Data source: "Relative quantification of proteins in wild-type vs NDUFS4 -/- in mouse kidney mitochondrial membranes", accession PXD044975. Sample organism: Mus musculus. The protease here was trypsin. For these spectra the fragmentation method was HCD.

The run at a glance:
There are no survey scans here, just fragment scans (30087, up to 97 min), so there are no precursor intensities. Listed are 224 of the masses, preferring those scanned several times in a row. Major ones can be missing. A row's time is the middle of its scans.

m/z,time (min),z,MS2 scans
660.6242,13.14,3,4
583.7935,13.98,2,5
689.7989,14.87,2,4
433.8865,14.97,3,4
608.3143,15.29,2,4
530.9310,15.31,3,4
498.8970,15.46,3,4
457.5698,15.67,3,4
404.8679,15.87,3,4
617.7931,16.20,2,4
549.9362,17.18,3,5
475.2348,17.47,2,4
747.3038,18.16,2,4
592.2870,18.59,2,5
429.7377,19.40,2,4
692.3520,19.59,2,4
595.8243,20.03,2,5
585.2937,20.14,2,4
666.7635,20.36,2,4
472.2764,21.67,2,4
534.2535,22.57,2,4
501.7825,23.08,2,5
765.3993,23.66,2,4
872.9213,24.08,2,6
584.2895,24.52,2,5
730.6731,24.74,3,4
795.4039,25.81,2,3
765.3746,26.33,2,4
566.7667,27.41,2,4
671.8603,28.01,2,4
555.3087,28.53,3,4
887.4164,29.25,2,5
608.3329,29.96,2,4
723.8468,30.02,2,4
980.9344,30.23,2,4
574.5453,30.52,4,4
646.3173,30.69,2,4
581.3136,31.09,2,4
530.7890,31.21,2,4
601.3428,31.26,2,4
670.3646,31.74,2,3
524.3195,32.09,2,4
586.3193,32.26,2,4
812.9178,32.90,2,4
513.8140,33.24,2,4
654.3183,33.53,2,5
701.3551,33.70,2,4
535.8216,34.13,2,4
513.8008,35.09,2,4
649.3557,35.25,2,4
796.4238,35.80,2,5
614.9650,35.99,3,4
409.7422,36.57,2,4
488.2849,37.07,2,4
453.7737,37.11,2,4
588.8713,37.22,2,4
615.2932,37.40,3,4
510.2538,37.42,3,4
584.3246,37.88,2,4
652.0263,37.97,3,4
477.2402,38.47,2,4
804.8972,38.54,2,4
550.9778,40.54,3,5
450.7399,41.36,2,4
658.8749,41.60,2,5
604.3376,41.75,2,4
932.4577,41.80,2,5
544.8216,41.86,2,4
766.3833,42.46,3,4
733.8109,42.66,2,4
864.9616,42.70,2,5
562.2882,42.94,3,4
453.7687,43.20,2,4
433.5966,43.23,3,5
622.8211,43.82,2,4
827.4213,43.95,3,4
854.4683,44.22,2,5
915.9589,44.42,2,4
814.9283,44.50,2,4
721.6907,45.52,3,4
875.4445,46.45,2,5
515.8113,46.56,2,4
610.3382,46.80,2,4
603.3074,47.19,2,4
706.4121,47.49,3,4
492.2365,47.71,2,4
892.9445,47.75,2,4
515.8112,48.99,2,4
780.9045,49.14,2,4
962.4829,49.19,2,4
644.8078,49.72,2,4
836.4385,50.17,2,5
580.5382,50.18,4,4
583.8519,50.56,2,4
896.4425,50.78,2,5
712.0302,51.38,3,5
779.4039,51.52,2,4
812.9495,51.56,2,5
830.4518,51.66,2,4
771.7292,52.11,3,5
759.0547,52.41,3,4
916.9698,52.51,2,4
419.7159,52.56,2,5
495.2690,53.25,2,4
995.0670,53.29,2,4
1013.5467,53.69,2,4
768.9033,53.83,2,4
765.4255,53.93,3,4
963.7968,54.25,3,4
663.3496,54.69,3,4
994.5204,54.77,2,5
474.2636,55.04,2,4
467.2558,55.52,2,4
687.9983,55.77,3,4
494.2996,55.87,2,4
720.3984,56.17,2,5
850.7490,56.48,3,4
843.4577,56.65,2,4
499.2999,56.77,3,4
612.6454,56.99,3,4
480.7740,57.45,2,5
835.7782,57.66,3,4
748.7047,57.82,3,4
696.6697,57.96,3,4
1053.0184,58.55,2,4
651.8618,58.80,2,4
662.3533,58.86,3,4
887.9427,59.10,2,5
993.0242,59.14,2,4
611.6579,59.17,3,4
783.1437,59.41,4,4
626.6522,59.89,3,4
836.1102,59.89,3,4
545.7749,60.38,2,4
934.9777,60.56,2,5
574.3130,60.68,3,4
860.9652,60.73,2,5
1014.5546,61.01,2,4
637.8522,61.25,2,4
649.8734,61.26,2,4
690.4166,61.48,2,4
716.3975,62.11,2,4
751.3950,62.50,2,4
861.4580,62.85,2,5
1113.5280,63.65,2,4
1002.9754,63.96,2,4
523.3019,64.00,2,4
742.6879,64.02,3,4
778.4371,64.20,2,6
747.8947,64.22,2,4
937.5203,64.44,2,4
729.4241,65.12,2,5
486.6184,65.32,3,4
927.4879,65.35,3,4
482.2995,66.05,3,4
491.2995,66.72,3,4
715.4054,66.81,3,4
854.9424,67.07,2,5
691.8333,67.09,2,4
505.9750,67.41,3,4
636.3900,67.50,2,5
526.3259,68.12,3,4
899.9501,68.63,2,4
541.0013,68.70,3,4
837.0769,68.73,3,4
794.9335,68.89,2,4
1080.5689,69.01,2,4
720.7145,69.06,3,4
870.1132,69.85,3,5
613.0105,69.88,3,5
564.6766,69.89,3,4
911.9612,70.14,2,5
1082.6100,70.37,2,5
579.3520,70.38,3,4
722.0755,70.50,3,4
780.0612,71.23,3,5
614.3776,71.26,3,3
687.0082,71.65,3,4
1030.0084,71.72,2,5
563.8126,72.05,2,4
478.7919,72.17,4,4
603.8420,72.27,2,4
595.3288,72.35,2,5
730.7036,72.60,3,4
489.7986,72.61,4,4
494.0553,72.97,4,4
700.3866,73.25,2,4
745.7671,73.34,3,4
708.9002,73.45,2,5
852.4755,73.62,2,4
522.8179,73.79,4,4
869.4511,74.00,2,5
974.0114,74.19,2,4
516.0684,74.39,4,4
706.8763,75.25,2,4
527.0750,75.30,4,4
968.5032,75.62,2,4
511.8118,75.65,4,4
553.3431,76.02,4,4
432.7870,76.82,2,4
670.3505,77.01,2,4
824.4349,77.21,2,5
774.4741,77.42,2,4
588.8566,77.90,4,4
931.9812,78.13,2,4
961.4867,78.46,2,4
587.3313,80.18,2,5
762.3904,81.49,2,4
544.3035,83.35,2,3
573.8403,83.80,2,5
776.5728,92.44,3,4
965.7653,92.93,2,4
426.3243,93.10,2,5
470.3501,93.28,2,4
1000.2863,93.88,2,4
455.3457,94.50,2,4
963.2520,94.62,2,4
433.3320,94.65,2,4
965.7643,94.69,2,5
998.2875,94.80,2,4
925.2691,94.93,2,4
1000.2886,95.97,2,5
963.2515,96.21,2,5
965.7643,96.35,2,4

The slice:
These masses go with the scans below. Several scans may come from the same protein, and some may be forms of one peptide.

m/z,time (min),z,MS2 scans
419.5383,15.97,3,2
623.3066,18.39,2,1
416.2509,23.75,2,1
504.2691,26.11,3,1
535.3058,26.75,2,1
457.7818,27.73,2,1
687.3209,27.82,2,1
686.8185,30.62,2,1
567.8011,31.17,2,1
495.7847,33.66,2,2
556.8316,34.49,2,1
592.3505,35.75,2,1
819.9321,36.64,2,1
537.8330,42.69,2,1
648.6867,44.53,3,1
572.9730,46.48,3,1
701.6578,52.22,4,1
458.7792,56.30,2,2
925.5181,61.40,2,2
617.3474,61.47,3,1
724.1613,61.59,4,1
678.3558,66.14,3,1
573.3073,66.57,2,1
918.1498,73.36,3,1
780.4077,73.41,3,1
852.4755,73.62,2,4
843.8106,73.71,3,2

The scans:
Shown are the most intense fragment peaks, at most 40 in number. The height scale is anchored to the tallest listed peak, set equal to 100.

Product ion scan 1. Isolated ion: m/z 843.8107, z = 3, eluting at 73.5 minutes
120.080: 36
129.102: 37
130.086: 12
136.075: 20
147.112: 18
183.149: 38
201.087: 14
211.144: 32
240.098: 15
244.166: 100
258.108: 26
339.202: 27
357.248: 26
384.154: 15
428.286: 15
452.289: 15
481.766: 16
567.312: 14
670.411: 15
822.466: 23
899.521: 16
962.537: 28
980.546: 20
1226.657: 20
Interpretation: IPQLLDAAASPLIAEQEVLEALPK
Confidence: probable, 90%
What each peak is: y1-H2O at 129.102 | y1-NH3 at 130.086 | y1 at 147.112 | a2 at 183.149 | internal AE at 201.087 | b2 at 211.144 | internal EQ-H2O at 240.098 | y2 at 244.166 | internal EQ at 258.108 | b3 at 339.202 | y3 at 357.248 | y4 at 428.286 | b4 at 452.289 | internal PQLLD at 567.312 | y6 at 670.411 | b8 at 822.466 | b10-H2O at 962.537 | b10 at 980.546 | y11 at 1226.657

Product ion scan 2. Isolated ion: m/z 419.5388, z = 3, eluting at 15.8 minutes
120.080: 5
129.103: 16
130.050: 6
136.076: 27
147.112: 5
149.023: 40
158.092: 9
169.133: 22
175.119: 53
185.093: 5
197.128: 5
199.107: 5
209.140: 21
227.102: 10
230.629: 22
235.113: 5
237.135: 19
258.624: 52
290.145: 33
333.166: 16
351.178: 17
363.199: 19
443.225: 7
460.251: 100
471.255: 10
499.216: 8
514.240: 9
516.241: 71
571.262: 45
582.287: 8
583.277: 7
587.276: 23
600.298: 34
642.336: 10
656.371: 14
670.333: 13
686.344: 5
Interpretation: HVNYGVAPEDR
Confidence: secure, 99%
What each peak is: imm Y at 136.076 | y1-NH3 at 158.092 | y1 at 175.119 | internal PE-CO at 199.107 | a2 at 209.140 | internal PE at 227.102 | b2 at 237.135 | y4(2+) at 258.624 | y2 at 290.145 | b3-H2O at 333.166 | b3 at 351.178 | y4-NH3 at 499.216 | b4 at 514.240 | y4 at 516.241 | b5 at 571.262 | y5 at 587.276 | a6 at 642.336 | b6 at 670.333 | y6 at 686.344

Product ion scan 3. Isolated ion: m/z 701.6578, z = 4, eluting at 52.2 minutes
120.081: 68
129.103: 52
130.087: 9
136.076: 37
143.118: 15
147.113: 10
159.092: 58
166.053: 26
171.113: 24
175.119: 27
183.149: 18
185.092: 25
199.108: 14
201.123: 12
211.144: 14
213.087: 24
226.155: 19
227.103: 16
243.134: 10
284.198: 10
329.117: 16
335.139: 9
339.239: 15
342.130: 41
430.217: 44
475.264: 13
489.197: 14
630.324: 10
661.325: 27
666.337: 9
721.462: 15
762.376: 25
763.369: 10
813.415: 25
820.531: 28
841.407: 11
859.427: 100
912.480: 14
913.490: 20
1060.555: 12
Interpretation: LPKPTLAVIGLIKPLGSM[+15.9949]VPTGETQAR
Confidence: probable, 90%
What each peak is: y1 at 175.119 | a2 at 183.149 | b2 at 211.144 | internal LAV at 284.198 | b3 at 339.239 | y8(2+) at 430.217 | y4 at 475.264 | y6 at 661.325 | b7 at 721.462 | y7 at 762.376 | b8 at 820.531 | y8 at 859.427

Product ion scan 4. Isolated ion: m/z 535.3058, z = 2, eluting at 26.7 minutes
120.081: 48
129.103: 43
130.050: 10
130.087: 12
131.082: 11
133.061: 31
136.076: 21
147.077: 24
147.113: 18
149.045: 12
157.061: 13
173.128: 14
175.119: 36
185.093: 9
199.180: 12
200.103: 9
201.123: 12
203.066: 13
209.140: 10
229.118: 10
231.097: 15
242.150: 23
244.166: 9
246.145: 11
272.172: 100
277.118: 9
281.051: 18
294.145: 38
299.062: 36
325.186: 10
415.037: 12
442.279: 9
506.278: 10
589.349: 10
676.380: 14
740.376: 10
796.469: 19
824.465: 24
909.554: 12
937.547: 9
Interpretation: no confident match

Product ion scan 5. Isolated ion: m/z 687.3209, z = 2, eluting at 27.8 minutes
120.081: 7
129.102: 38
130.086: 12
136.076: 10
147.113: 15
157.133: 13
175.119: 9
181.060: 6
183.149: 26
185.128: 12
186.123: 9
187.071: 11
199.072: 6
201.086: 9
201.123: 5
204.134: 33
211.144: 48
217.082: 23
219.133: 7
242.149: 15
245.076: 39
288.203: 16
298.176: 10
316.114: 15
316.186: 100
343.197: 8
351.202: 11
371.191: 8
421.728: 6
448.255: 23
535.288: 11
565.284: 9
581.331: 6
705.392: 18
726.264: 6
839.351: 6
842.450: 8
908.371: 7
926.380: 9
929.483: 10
Interpretation: DEAESHGLSPFGK
Confidence: secure, 99%
What each peak is: imm F at 120.081 | y1-H2O at 129.102 | y1-NH3 at 130.086 | y1 at 147.113 | y2-H2O at 186.123 | internal EA at 201.086 | internal LS at 201.123 | y2 at 204.134 | a2 at 217.082 | b2 at 245.076 | internal LSP at 298.176 | b3 at 316.114 | y3 at 351.202 | y8(2+) at 421.728 | y4 at 448.255 | y5 at 535.288 | y11(2+) at 565.284 | y7 at 705.392 | b7 at 726.264 | b8 at 839.351 | y8 at 842.450 | b9-H2O at 908.371 | b9 at 926.380 | y9 at 929.483

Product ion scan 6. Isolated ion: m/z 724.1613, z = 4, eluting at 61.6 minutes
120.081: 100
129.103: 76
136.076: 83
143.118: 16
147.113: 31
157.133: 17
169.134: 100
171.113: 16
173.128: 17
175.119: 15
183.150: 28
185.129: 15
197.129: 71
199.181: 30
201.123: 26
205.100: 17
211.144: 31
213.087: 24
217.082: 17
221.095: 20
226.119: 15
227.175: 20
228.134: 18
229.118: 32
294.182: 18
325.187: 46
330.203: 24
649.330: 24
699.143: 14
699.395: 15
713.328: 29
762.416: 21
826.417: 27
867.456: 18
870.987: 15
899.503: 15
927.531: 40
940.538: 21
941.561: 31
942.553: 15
Interpretation: VPPVQVSPLIKFGRYSALIIGM[+15.9949]AYGAK via the M+2 peak
Confidence: uncertain, 60%
What each peak is: imm F at 120.081 | y1-H2O at 129.103 | imm Y at 136.076 | internal IG-CO at 143.118 | y1 at 147.113 | internal AL-CO at 157.133 | a2 at 169.134 | internal IG at 171.113 | internal PL-CO at 183.150 | internal AL at 185.129 | b2 at 197.129 | internal LI-CO at 199.181 | y2-NH3 at 201.123 | internal PL at 211.144 | internal LI at 227.175 | internal VQ at 228.134 | b3 at 294.182 | internal PVQ at 325.187 | y7-CH4SO at 649.330 | y7 at 713.328 | y8-CH4SO at 762.416 | y8 at 826.417 | y16(2+) at 867.456

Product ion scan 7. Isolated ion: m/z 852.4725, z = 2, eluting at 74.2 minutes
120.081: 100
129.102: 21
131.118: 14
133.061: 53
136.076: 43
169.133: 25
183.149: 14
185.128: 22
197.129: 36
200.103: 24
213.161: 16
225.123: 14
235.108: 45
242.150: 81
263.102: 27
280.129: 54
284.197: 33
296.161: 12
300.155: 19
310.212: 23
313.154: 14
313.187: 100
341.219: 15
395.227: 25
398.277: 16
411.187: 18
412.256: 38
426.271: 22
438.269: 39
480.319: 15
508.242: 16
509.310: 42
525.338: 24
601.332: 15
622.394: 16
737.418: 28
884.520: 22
Interpretation: LQALVYPVLQALDFN
Confidence: secure, 99%
What each peak is: imm F at 120.081 | y1 at 133.061 | imm Y at 136.076 | internal PV-CO at 169.133 | internal AL at 185.128 | internal PV at 197.129 | internal QA at 200.103 | internal LV at 213.161 | b2-NH3 at 225.123 | b2 at 242.150 | y2-NH3 at 263.102 | y2 at 280.129 | internal ALV at 284.197 | b3-NH3 at 296.161 | internal ALD at 300.155 | internal PVL at 310.212 | b3 at 313.187 | internal VLQ at 341.219 | a4 at 398.277 | internal QALV at 412.256 | b4 at 426.271 | internal PVLQ at 438.269 | y4 at 508.242 | internal PVLQA at 509.310 | b5 at 525.338 | internal PVLQAL at 622.394 | b8 at 884.520

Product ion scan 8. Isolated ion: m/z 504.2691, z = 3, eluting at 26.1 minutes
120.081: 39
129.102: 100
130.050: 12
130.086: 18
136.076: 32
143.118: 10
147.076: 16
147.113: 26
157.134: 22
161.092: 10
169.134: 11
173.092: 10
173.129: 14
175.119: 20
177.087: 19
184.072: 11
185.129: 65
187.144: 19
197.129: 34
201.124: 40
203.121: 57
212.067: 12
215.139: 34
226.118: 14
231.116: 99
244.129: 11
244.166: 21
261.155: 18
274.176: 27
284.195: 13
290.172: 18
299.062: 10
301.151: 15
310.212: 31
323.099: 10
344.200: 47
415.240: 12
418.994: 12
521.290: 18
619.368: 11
Interpretation: NNQLLRPDADLNK
Confidence: favoured, 80%
What each peak is: y1-H2O at 129.102 | y1-NH3 at 130.086 | y1 at 147.113 | b2-NH3 at 212.067 | y2-NH3 at 244.129 | y2 at 261.155 | y9(2+) at 521.290

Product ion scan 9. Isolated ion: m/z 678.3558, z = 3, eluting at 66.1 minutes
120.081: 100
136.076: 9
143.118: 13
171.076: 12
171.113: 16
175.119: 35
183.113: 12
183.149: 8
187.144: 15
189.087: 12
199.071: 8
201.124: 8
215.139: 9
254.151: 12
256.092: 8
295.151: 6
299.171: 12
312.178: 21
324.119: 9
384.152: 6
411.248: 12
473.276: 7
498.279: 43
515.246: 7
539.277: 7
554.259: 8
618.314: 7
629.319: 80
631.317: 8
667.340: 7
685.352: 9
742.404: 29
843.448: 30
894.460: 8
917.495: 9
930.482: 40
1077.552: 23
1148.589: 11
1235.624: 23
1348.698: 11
Interpretation: LGN[+0.9840]TQGIISAFSTIMSVHR
Confidence: probable, 90%
Alternatives: LGNTQ[+0.9840]GIISAFSTIMSVHR (outside chance, 5%)
What each peak is (top candidate): imm F at 120.081 | a2 at 143.118 | internal ST-H2O at 171.076 | b2 at 171.113 | y1 at 175.119 | internal IS-H2O at 183.113 | internal TI-CO at 187.144 | internal ST at 189.087 | internal IS at 201.124 | internal TI at 215.139 | y2-NH3 at 295.151 | internal QGI at 299.171 | y2 at 312.178 | y3 at 411.248 | y4 at 498.279 | b5 at 515.246 | y9(2+) at 539.277 | b6-H2O at 554.259 | y11(2+) at 618.314 | y5 at 629.319 | b7-H2O at 667.340 | b7 at 685.352 | y6 at 742.404 | y7 at 843.448 | y8 at 930.482 | y9 at 1077.552 | y10 at 1148.589 | y11 at 1235.624 | y12 at 1348.698

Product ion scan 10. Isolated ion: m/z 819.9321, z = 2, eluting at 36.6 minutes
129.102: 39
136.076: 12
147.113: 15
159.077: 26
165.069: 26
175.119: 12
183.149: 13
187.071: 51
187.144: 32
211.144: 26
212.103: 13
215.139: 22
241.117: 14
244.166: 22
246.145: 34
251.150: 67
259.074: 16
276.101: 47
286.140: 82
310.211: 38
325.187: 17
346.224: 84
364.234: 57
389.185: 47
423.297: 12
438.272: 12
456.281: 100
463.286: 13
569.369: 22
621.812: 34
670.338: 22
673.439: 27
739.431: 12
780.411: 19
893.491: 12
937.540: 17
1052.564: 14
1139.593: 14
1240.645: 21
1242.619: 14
Interpretation: DAVITSN[+0.9840]GLLTDKYK
Confidence: secure, 98%
What each peak is: y1-H2O at 129.102 | imm Y at 136.076 | y1 at 147.113 | a2 at 159.077 | b2 at 187.071 | b3 at 286.140 | y3 at 438.272 | y8 at 937.540 | y9 at 1052.564 | y10 at 1139.593 | y11 at 1240.645

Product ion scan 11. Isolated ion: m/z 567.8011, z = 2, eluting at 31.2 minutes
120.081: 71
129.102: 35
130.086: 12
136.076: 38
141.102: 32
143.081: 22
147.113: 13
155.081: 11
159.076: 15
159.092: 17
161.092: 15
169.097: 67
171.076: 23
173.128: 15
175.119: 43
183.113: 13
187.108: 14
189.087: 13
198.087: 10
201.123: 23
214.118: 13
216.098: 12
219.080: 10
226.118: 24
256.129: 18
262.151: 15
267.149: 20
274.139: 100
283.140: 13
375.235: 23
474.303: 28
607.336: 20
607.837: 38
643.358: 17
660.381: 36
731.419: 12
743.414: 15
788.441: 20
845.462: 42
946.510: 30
Interpretation: STTGGAWVISR
Confidence: secure, 99%
What each peak is: imm W at 159.092 | a2 at 161.092 | b2-H2O at 171.076 | y1 at 175.119 | b2 at 189.087 | internal TGG-H2O at 198.087 | internal TGG at 216.098 | y2 at 262.151 | y3 at 375.235 | y4 at 474.303 | y5-NH3 at 643.358 | y5 at 660.381 | y6 at 731.419 | y7 at 788.441 | y8 at 845.462 | y9 at 946.510

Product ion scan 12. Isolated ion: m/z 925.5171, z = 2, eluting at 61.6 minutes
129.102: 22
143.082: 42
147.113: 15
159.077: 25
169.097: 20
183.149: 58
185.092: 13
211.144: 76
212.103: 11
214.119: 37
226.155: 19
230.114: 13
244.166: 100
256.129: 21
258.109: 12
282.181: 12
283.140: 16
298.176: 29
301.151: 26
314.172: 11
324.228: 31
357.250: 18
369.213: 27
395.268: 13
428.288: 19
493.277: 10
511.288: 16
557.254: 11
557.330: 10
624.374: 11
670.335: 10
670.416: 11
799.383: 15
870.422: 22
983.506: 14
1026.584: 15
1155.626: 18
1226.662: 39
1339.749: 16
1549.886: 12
Compared with scan 1, the neutral mass is about 679.39 Da lighter. Recurring here: scan 1's y1, y2, y3, y4, y6 and y11. Moved by the same mass: scan 1's b10 to 301.151 (b4 here).
Interpretation: AAASPLIAEQEVLEALPK
Confidence: secure, 99%
What each peak is: y1-H2O at 129.102 | b2 at 143.082 | y1 at 147.113 | internal AS at 159.077 | internal PL-CO at 183.149 | internal SP at 185.092 | internal PL at 211.144 | internal AAS-H2O at 212.103 | b3 at 214.119 | y2-H2O at 226.155 | internal AAS at 230.114 | y2 at 244.166 | internal ASP at 256.129 | internal EQ at 258.109 | internal ALP at 282.181 | b4-H2O at 283.140 | internal SPL at 298.176 | b4 at 301.151 | internal IAE at 314.172 | internal PLI at 324.228 | y3 at 357.250 | internal ASPL at 369.213 | internal PLIA at 395.268 | y4 at 428.288 | b6-H2O at 493.277 | b6 at 511.288 | y5 at 557.330 | b7 at 624.374 | y6 at 670.416 | y9 at 1026.584 | y10 at 1155.626 | y11 at 1226.662 | y12 at 1339.749 | y14 at 1549.886

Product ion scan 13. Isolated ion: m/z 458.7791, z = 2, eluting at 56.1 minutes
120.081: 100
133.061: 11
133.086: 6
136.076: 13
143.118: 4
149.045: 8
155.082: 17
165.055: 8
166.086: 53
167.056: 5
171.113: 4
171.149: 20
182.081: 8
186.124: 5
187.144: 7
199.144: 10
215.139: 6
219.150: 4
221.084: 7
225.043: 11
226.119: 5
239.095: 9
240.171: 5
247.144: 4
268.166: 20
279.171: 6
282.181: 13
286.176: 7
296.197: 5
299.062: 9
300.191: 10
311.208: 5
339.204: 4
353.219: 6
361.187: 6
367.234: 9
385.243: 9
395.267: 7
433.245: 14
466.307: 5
Interpretation: VVTIAPGLF
Confidence: secure, 99%
What each peak is: imm F at 120.081 | internal GL-CO at 143.118 | internal PG at 155.082 | y1 at 166.086 | internal GL at 171.113 | a2 at 171.149 | internal TI-CO at 187.144 | b2 at 199.144 | internal TI at 215.139 | internal APG at 226.119 | internal PGL at 268.166 | y2 at 279.171 | b3-H2O at 282.181 | internal TIA at 286.176 | b3 at 300.191 | internal IAPG at 339.204 | internal VTIA at 385.243 | b4-H2O at 395.267 | y4 at 433.245 | b5-H2O at 466.307

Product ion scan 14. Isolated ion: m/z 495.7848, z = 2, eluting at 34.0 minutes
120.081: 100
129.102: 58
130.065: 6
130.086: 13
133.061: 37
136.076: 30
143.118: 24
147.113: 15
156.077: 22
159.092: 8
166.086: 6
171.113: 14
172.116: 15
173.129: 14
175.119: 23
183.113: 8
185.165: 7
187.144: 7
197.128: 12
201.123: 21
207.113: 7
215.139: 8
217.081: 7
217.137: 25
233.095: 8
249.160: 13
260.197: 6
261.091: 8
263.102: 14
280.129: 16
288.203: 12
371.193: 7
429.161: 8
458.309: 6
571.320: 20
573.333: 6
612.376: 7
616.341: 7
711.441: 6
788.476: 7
Interpretation: IKAEGIVFN
Confidence: uncertain, 60%
What each peak is: imm F at 120.081 | y1 at 133.061 | y2-NH3 at 263.102 | y2 at 280.129 | internal AEGI at 371.193 | b6 at 612.376 | b7 at 711.441

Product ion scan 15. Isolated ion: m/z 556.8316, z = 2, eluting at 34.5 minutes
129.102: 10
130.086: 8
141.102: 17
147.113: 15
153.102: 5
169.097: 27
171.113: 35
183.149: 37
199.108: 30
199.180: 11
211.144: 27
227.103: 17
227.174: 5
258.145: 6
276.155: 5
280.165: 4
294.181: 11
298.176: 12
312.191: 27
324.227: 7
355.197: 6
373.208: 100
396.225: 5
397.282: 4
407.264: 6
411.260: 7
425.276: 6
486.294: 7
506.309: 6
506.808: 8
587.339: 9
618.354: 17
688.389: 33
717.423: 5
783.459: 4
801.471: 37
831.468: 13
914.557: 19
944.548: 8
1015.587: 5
Interpretation: TPLLTTLPEK
Confidence: secure, 99%
What each peak is: y1-H2O at 129.102 | y1-NH3 at 130.086 | y1 at 147.113 | a2 at 171.113 | internal PL-CO at 183.149 | b2 at 199.108 | internal LL-CO at 199.180 | internal PL at 211.144 | internal PE at 227.103 | internal LL at 227.174 | y2-H2O at 258.145 | y2 at 276.155 | b3-H2O at 294.181 | b3 at 312.191 | internal PLL at 324.227 | y3-H2O at 355.197 | y3 at 373.208 | a4 at 397.282 | b4-H2O at 407.264 | b4 at 425.276 | y4 at 486.294 | y9(2+) at 506.309 | y5 at 587.339 | y6 at 688.389 | y7-H2O at 783.459 | y7 at 801.471 | y8 at 914.557

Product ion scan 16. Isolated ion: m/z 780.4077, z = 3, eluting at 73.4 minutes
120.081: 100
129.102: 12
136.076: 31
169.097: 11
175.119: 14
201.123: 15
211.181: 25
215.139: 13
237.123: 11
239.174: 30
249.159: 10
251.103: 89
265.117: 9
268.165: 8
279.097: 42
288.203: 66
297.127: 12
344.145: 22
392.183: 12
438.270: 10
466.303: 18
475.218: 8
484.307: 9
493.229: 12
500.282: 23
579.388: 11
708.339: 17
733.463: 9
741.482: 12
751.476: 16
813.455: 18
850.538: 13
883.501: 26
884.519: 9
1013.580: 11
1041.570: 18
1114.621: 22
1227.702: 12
Interpretation: DYITYIDDLLTSINAKPDLR
Confidence: secure, 99%
What each peak is: imm Y at 136.076 | y1 at 175.119 | internal SI at 201.123 | internal IT at 215.139 | internal TY-CO at 237.123 | a2 at 251.103 | internal TY at 265.117 | b2 at 279.097 | y2 at 288.203 | internal IDD at 344.145 | b3 at 392.183 | b4-H2O at 475.218 | b4 at 493.229 | y4 at 500.282 | y7 at 813.455 | y9 at 1013.580 | y10 at 1114.621 | y11 at 1227.702

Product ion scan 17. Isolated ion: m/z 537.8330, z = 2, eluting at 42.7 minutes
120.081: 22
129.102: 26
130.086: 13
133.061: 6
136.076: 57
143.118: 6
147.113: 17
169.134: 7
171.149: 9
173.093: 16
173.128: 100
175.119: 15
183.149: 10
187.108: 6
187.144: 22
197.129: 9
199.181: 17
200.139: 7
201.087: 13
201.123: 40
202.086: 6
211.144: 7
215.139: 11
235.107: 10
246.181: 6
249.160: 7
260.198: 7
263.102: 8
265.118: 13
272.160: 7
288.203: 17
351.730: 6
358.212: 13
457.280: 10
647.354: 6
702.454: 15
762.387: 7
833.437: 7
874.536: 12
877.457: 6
Interpretation: SLATPIFVVK
Confidence: secure, 99%
What each peak is: imm F at 120.081 | y1-H2O at 129.102 | y1-NH3 at 130.086 | y1 at 147.113 | a2 at 173.128 | b2 at 201.123 | y2 at 246.181 | b3 at 272.160 | y6(2+) at 351.730 | internal PIF at 358.212 | internal PIFV at 457.280 | y6 at 702.454 | y8 at 874.536

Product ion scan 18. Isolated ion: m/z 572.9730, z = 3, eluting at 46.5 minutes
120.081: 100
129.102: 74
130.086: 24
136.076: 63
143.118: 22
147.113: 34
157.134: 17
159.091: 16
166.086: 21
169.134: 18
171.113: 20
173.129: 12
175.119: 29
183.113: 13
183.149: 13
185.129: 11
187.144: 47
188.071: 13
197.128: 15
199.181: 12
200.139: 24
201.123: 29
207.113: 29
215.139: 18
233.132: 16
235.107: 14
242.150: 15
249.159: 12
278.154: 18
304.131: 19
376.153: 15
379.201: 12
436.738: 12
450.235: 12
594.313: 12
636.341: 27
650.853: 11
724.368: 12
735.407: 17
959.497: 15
Interpretation: LGVM[+15.9949]IDLSHVSVATMK
Confidence: secure, 99%
What each peak is: y1-H2O at 129.102 | y1-NH3 at 130.086 | a2 at 143.118 | y1 at 147.113 | b2 at 171.113 | y2 at 278.154 | internal GVM[+15.9949] at 304.131 | internal M[+15.9949]ID at 376.153 | y3 at 379.201 | y8(2+) at 436.738 | y4 at 450.235 | y11(2+) at 594.313 | y6 at 636.341 | y12(2+) at 650.853 | y13(2+) at 724.368 | y7 at 735.407 | y9 at 959.497

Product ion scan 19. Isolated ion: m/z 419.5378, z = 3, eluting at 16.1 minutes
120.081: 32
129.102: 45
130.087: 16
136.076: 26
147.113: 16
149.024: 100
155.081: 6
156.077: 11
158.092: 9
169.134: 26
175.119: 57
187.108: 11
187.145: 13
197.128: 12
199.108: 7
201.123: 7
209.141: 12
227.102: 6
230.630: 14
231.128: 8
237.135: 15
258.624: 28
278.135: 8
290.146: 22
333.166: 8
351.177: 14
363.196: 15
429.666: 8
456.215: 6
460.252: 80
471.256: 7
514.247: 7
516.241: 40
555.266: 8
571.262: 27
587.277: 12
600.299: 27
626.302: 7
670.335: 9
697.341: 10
The same precursor as scan 2 and at about the same time. Shared peaks include scan 2's b3, b5, b6, y1, y2, y4, y4(2+) and y5.
Interpretation: HVNYGVAPEDR
Confidence: secure, 99%
What each peak is: imm Y at 136.076 | y1-NH3 at 158.092 | y1 at 175.119 | a2 at 209.141 | b2 at 237.135 | y4(2+) at 258.624 | y2 at 290.146 | b3-H2O at 333.166 | b3 at 351.177 | y4 at 516.241 | b5 at 571.262 | y5 at 587.277 | b6 at 670.335

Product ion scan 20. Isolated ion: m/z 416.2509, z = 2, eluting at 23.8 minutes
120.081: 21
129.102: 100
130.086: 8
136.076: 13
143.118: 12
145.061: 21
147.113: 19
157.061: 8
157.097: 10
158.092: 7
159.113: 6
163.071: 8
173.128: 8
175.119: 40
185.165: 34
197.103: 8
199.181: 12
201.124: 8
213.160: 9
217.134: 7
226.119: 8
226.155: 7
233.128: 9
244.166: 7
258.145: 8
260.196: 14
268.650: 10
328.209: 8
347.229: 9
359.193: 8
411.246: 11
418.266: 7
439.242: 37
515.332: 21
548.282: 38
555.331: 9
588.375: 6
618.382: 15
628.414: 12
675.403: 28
Interpretation: GVSGLASIK
Confidence: secure, 99%
What each peak is: a2 at 129.102 | y1-NH3 at 130.086 | y1 at 147.113 | b2 at 157.097 | y4-NH3(2+) at 201.124 | b3-H2O at 226.119 | internal SGL at 258.145 | y2 at 260.196 | y3 at 347.229 | y4 at 418.266 | y6 at 588.375 | y7 at 675.403

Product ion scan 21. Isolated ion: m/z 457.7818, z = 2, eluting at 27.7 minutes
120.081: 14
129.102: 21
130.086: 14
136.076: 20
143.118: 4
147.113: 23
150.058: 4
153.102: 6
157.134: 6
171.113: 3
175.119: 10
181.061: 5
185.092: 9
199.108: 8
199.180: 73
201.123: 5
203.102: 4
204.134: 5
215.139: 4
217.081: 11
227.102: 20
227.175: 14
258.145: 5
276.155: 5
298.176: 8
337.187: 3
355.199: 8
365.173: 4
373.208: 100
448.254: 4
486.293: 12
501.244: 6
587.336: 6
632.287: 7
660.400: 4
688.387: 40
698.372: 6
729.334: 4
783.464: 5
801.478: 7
Against scan 15, this peptide measures about 198.10 Da lighter. Shared peaks include scan 15's y1, y2, y3, y4, y5, y6 and y7. Moved by the same mass: scan 15's b4 to 227.175 (b2 here).
Interpretation: LLTTLPEK
Confidence: secure, 99%
What each peak is: y1-H2O at 129.102 | y1-NH3 at 130.086 | y1 at 147.113 | internal TT-H2O at 185.092 | internal PE-CO at 199.108 | a2 at 199.180 | internal TT at 203.102 | internal LT at 215.139 | internal PE at 227.102 | b2 at 227.175 | y2-H2O at 258.145 | y2 at 276.155 | y3-H2O at 355.199 | y3 at 373.208 | y4 at 486.293 | y5 at 587.336 | y6 at 688.387 | y7-H2O at 783.464 | y7 at 801.478

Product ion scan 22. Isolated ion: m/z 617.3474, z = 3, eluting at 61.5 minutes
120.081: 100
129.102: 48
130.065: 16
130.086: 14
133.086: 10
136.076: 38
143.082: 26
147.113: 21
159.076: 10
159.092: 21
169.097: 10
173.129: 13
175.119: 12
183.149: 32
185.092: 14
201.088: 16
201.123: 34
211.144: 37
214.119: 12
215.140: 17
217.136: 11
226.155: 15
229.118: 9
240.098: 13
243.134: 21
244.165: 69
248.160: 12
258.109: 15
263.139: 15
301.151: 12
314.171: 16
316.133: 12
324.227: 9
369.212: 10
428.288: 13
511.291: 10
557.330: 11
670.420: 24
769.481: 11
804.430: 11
The same neutral mass as scan 12, at another charge and at about the same time. Shared peaks include scan 12's b3, b4, b6, y1, y2, y4, y5 and y6.
Interpretation: AAASPLIAEQEVLEALPK
Confidence: secure, 99%
What each peak is: y1-H2O at 129.102 | y1-NH3 at 130.086 | b2 at 143.082 | y1 at 147.113 | b3 at 214.119 | y2-H2O at 226.155 | y2 at 244.165 | b4 at 301.151 | internal IAE at 314.171 | internal PLI at 324.227 | internal ASPL at 369.212 | y4 at 428.288 | b6 at 511.291 | y5 at 557.330 | y6 at 670.420 | y7 at 769.481

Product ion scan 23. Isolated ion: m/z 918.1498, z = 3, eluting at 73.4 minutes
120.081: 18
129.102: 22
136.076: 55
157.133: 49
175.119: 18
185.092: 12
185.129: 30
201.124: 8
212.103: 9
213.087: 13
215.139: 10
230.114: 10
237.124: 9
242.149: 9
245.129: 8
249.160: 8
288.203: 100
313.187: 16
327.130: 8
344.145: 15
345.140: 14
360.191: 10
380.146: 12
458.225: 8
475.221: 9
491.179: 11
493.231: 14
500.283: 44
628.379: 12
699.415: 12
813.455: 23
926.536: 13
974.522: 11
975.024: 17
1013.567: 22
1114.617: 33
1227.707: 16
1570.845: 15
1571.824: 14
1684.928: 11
Relative to scan 16, the neutral mass is about 413.23 Da heavier. Shared peaks include scan 16's y1, y2, y4, y7, y9, y10 and y11.
Interpretation: ALQTDYITYIDDLLTSINAKPDLR
Confidence: secure, 99%
What each peak is: imm Y at 136.076 | a2 at 157.133 | y1 at 175.119 | internal PD-CO at 185.092 | b2 at 185.129 | internal SI at 201.124 | internal QT-H2O at 212.103 | internal PD at 213.087 | internal IT at 215.139 | internal QT at 230.114 | internal LQ at 242.149 | y2 at 288.203 | b3 at 313.187 | internal QTD-H2O at 327.130 | internal IDD at 344.145 | internal QTD at 345.140 | internal TDY at 380.146 | internal LQTD at 458.225 | internal TDYI at 493.231 | y4 at 500.283 | y5 at 628.379 | y6 at 699.415 | y7 at 813.455 | y8 at 926.536 | y17(2+) at 974.522 | y17(2+) iso1 at 975.024 | y9 at 1013.567 | y10 at 1114.617 | y11 at 1227.707 | y14 at 1570.845

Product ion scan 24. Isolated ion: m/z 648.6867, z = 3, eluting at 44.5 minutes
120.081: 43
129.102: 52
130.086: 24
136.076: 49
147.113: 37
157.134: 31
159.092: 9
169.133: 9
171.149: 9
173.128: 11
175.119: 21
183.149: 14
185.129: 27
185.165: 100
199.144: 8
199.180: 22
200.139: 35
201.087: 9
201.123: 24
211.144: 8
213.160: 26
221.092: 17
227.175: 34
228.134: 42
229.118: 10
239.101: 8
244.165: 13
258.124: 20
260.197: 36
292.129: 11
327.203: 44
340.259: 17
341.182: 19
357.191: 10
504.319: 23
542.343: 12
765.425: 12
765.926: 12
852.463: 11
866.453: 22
Interpretation: VLSDLGEGEKVTDDIIIK
Confidence: uncertain, 60%
What each peak is: y1-H2O at 129.102 | y1-NH3 at 130.086 | y1 at 147.113 | a2 at 185.165 | b2 at 213.160 | y2 at 260.197 | internal III at 340.259 | y14(2+) at 765.425 | y14(2+) iso1 at 765.926 | y16(2+) at 866.453

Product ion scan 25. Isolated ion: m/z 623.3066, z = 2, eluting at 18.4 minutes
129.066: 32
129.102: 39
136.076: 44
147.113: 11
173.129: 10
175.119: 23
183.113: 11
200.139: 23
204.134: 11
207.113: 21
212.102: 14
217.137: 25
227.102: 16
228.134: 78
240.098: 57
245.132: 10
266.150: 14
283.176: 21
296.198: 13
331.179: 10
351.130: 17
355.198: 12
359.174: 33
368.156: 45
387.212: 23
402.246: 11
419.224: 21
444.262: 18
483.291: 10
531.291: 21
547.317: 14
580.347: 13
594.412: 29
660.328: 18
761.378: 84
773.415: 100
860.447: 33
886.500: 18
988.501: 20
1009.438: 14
Interpretation: EQQVTEENLR
Confidence: secure, 99%
What each peak is: y1 at 175.119 | b2-H2O at 240.098 | b3-H2O at 368.156 | y3 at 402.246 | y4 at 531.291 | y5 at 660.328 | y6 at 761.378 | y7 at 860.447 | y8 at 988.501

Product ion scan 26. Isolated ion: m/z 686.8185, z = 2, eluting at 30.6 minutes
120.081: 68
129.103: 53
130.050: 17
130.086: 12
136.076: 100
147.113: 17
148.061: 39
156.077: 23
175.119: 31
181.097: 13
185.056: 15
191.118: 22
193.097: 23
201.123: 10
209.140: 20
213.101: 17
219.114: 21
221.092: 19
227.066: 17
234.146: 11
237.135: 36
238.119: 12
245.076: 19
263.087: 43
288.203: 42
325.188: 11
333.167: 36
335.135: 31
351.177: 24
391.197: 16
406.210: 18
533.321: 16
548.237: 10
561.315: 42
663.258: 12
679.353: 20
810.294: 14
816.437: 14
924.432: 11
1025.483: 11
Interpretation: FAETNMYNVQR
Confidence: secure, 99%
What each peak is: imm F at 120.081 | imm Y at 136.076 | y1 at 175.119 | a2 at 191.118 | b2 at 219.114 | y5 at 679.353 | y7 at 924.432 | y8 at 1025.483

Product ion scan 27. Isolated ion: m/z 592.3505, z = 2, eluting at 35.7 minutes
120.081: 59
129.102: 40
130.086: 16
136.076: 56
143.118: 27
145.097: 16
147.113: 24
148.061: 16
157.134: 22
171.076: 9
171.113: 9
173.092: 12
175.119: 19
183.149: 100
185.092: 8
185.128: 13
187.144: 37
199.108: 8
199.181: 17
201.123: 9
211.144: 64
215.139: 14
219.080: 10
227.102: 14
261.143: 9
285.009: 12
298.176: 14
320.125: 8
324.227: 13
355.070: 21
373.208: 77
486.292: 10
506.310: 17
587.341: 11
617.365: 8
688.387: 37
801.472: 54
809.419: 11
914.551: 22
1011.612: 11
Relative to scan 15, the neutral mass is about 71.04 Da heavier. The peaks in common include scan 15's y1, y3, y4, y5, y6, y7, y8 and y9(2+).
Interpretation: ATPLLTTLPEK
Confidence: secure, 99%
What each peak is: y1-H2O at 129.102 | y1-NH3 at 130.086 | a2 at 145.097 | y1 at 147.113 | b2 at 173.092 | internal PLL at 324.227 | y3 at 373.208 | y4 at 486.292 | y9(2+) at 506.310 | y5 at 587.341 | y6 at 688.387 | y7 at 801.472 | y8 at 914.551 | y9 at 1011.612

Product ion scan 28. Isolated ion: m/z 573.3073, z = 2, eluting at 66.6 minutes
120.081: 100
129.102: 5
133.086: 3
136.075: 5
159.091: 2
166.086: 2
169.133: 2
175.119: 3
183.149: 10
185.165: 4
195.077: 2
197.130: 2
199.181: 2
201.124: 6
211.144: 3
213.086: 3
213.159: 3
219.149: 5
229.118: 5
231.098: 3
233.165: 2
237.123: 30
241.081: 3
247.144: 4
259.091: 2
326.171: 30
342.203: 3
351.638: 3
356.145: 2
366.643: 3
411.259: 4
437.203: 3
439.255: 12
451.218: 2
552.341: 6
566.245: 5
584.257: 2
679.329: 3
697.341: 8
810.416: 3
Interpretation: EEPIDIIVFA
Confidence: secure, 99%
What each peak is: imm F at 120.081 | internal PI-CO at 183.149 | internal IV-CO at 185.165 | internal ID-CO at 201.124 | internal PI at 211.144 | internal IV at 213.159 | internal VF-CO at 219.149 | internal ID at 229.118 | a2 at 231.098 | y2 at 237.123 | b2-H2O at 241.081 | internal VF at 247.144 | b2 at 259.091 | internal PID at 326.171 | internal IDI at 342.203 | b3 at 356.145 | internal PIDI at 439.255 | b4-H2O at 451.218 | internal PIDII at 552.341 | b5-H2O at 566.245 | b5 at 584.257 | b6-H2O at 679.329 | b6 at 697.341

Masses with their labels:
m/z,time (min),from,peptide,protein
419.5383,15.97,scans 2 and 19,HVNYGVAPEDR,Fmo1
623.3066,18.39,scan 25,EQQVTEENLR,Plvap
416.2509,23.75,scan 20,GVSGLASIK,Fmo1
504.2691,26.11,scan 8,NNQLLRPDADLNK (uncertain),"Dpep1, if the peptide is right"
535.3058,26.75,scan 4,no label,-
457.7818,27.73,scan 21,LLTTLPEK,Hsd17b10
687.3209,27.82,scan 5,DEAESHGLSPFGK,Dpep1
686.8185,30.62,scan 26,FAETNMYNVQR,Vill
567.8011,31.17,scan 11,STTGGAWVISR,Fmo1
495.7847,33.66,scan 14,IKAEGIVFN (uncertain),"Aass, if the peptide is right"
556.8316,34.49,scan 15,TPLLTTLPEK,Hsd17b10
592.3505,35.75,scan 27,ATPLLTTLPEK,Hsd17b10
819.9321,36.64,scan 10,DAVITSN[+0.9840]GLLTDKYK,Aass
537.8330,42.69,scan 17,SLATPIFVVK,Vill
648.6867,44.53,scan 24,VLSDLGEGEKVTDDIIIK (uncertain),"Pls1, if the peptide is right"
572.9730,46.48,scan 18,LGVM[+15.9949]IDLSHVSVATMK,Dpep1
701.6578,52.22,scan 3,LPKPTLAVIGLIKPLGSM[+15.9949]VPTGETQAR,Fmo1
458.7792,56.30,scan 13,VVTIAPGLF,Hsd17b10
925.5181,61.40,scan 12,AAASPLIAEQEVLEALPK,Nceh1
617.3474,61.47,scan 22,AAASPLIAEQEVLEALPK,Nceh1
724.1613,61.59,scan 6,VPPVQVSPLIKFGRYSALIIGM[+15.9949]AYGAK via the M+2 peak (uncertain),"Atp5me, if the peptide is right"
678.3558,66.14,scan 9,LGN[+0.9840]TQGIISAFSTIMSVHR (site uncertain),Atp5po
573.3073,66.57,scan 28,EEPIDIIVFA,Fmo1
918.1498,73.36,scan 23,ALQTDYITYIDDLLTSINAKPDLR,Fmo1
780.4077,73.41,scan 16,DYITYIDDLLTSINAKPDLR,Fmo1
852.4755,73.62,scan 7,LQALVYPVLQALDFN,Nceh1
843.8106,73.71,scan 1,IPQLLDAAASPLIAEQEVLEALPK,Nceh1

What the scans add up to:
- Scans 1, 7, 12 and 22: 3 peptides of Neutral cholesterol ester hydrolase 1 (Nceh1, Q8BLF1). These scans cover residues 216-230 and 316-339 of its 408 residues.
- Scans 2, 3, 11, 16, 19, 20, 23 and 28: 7 peptides of Flavin-containing monooxygenase 1 (Fmo1, P50285). These scans cover residues 11-19, 213-223, 266-276, 319-328, 361-387 and 427-450 of its 532 residues.
- Scans 5 and 18: 2 peptides of Dipeptidase 1 (Dpep1, P31428). These scans cover residues 185-197 and 206-221 of its 410 residues. Scan 8 may belong here too.
- Scans 13, 15, 21 and 27: 4 peptides of 3-hydroxyacyl-CoA dehydrogenase type-2 (Hsd17b10, O08756). These scans cover residues 193-212 of its 261 residues.
- Scans 17 and 26: 2 peptides of Villin-like protein (Vill, Q91YD6). These scans cover residues 128-138 and 682-691 of its 859 residues.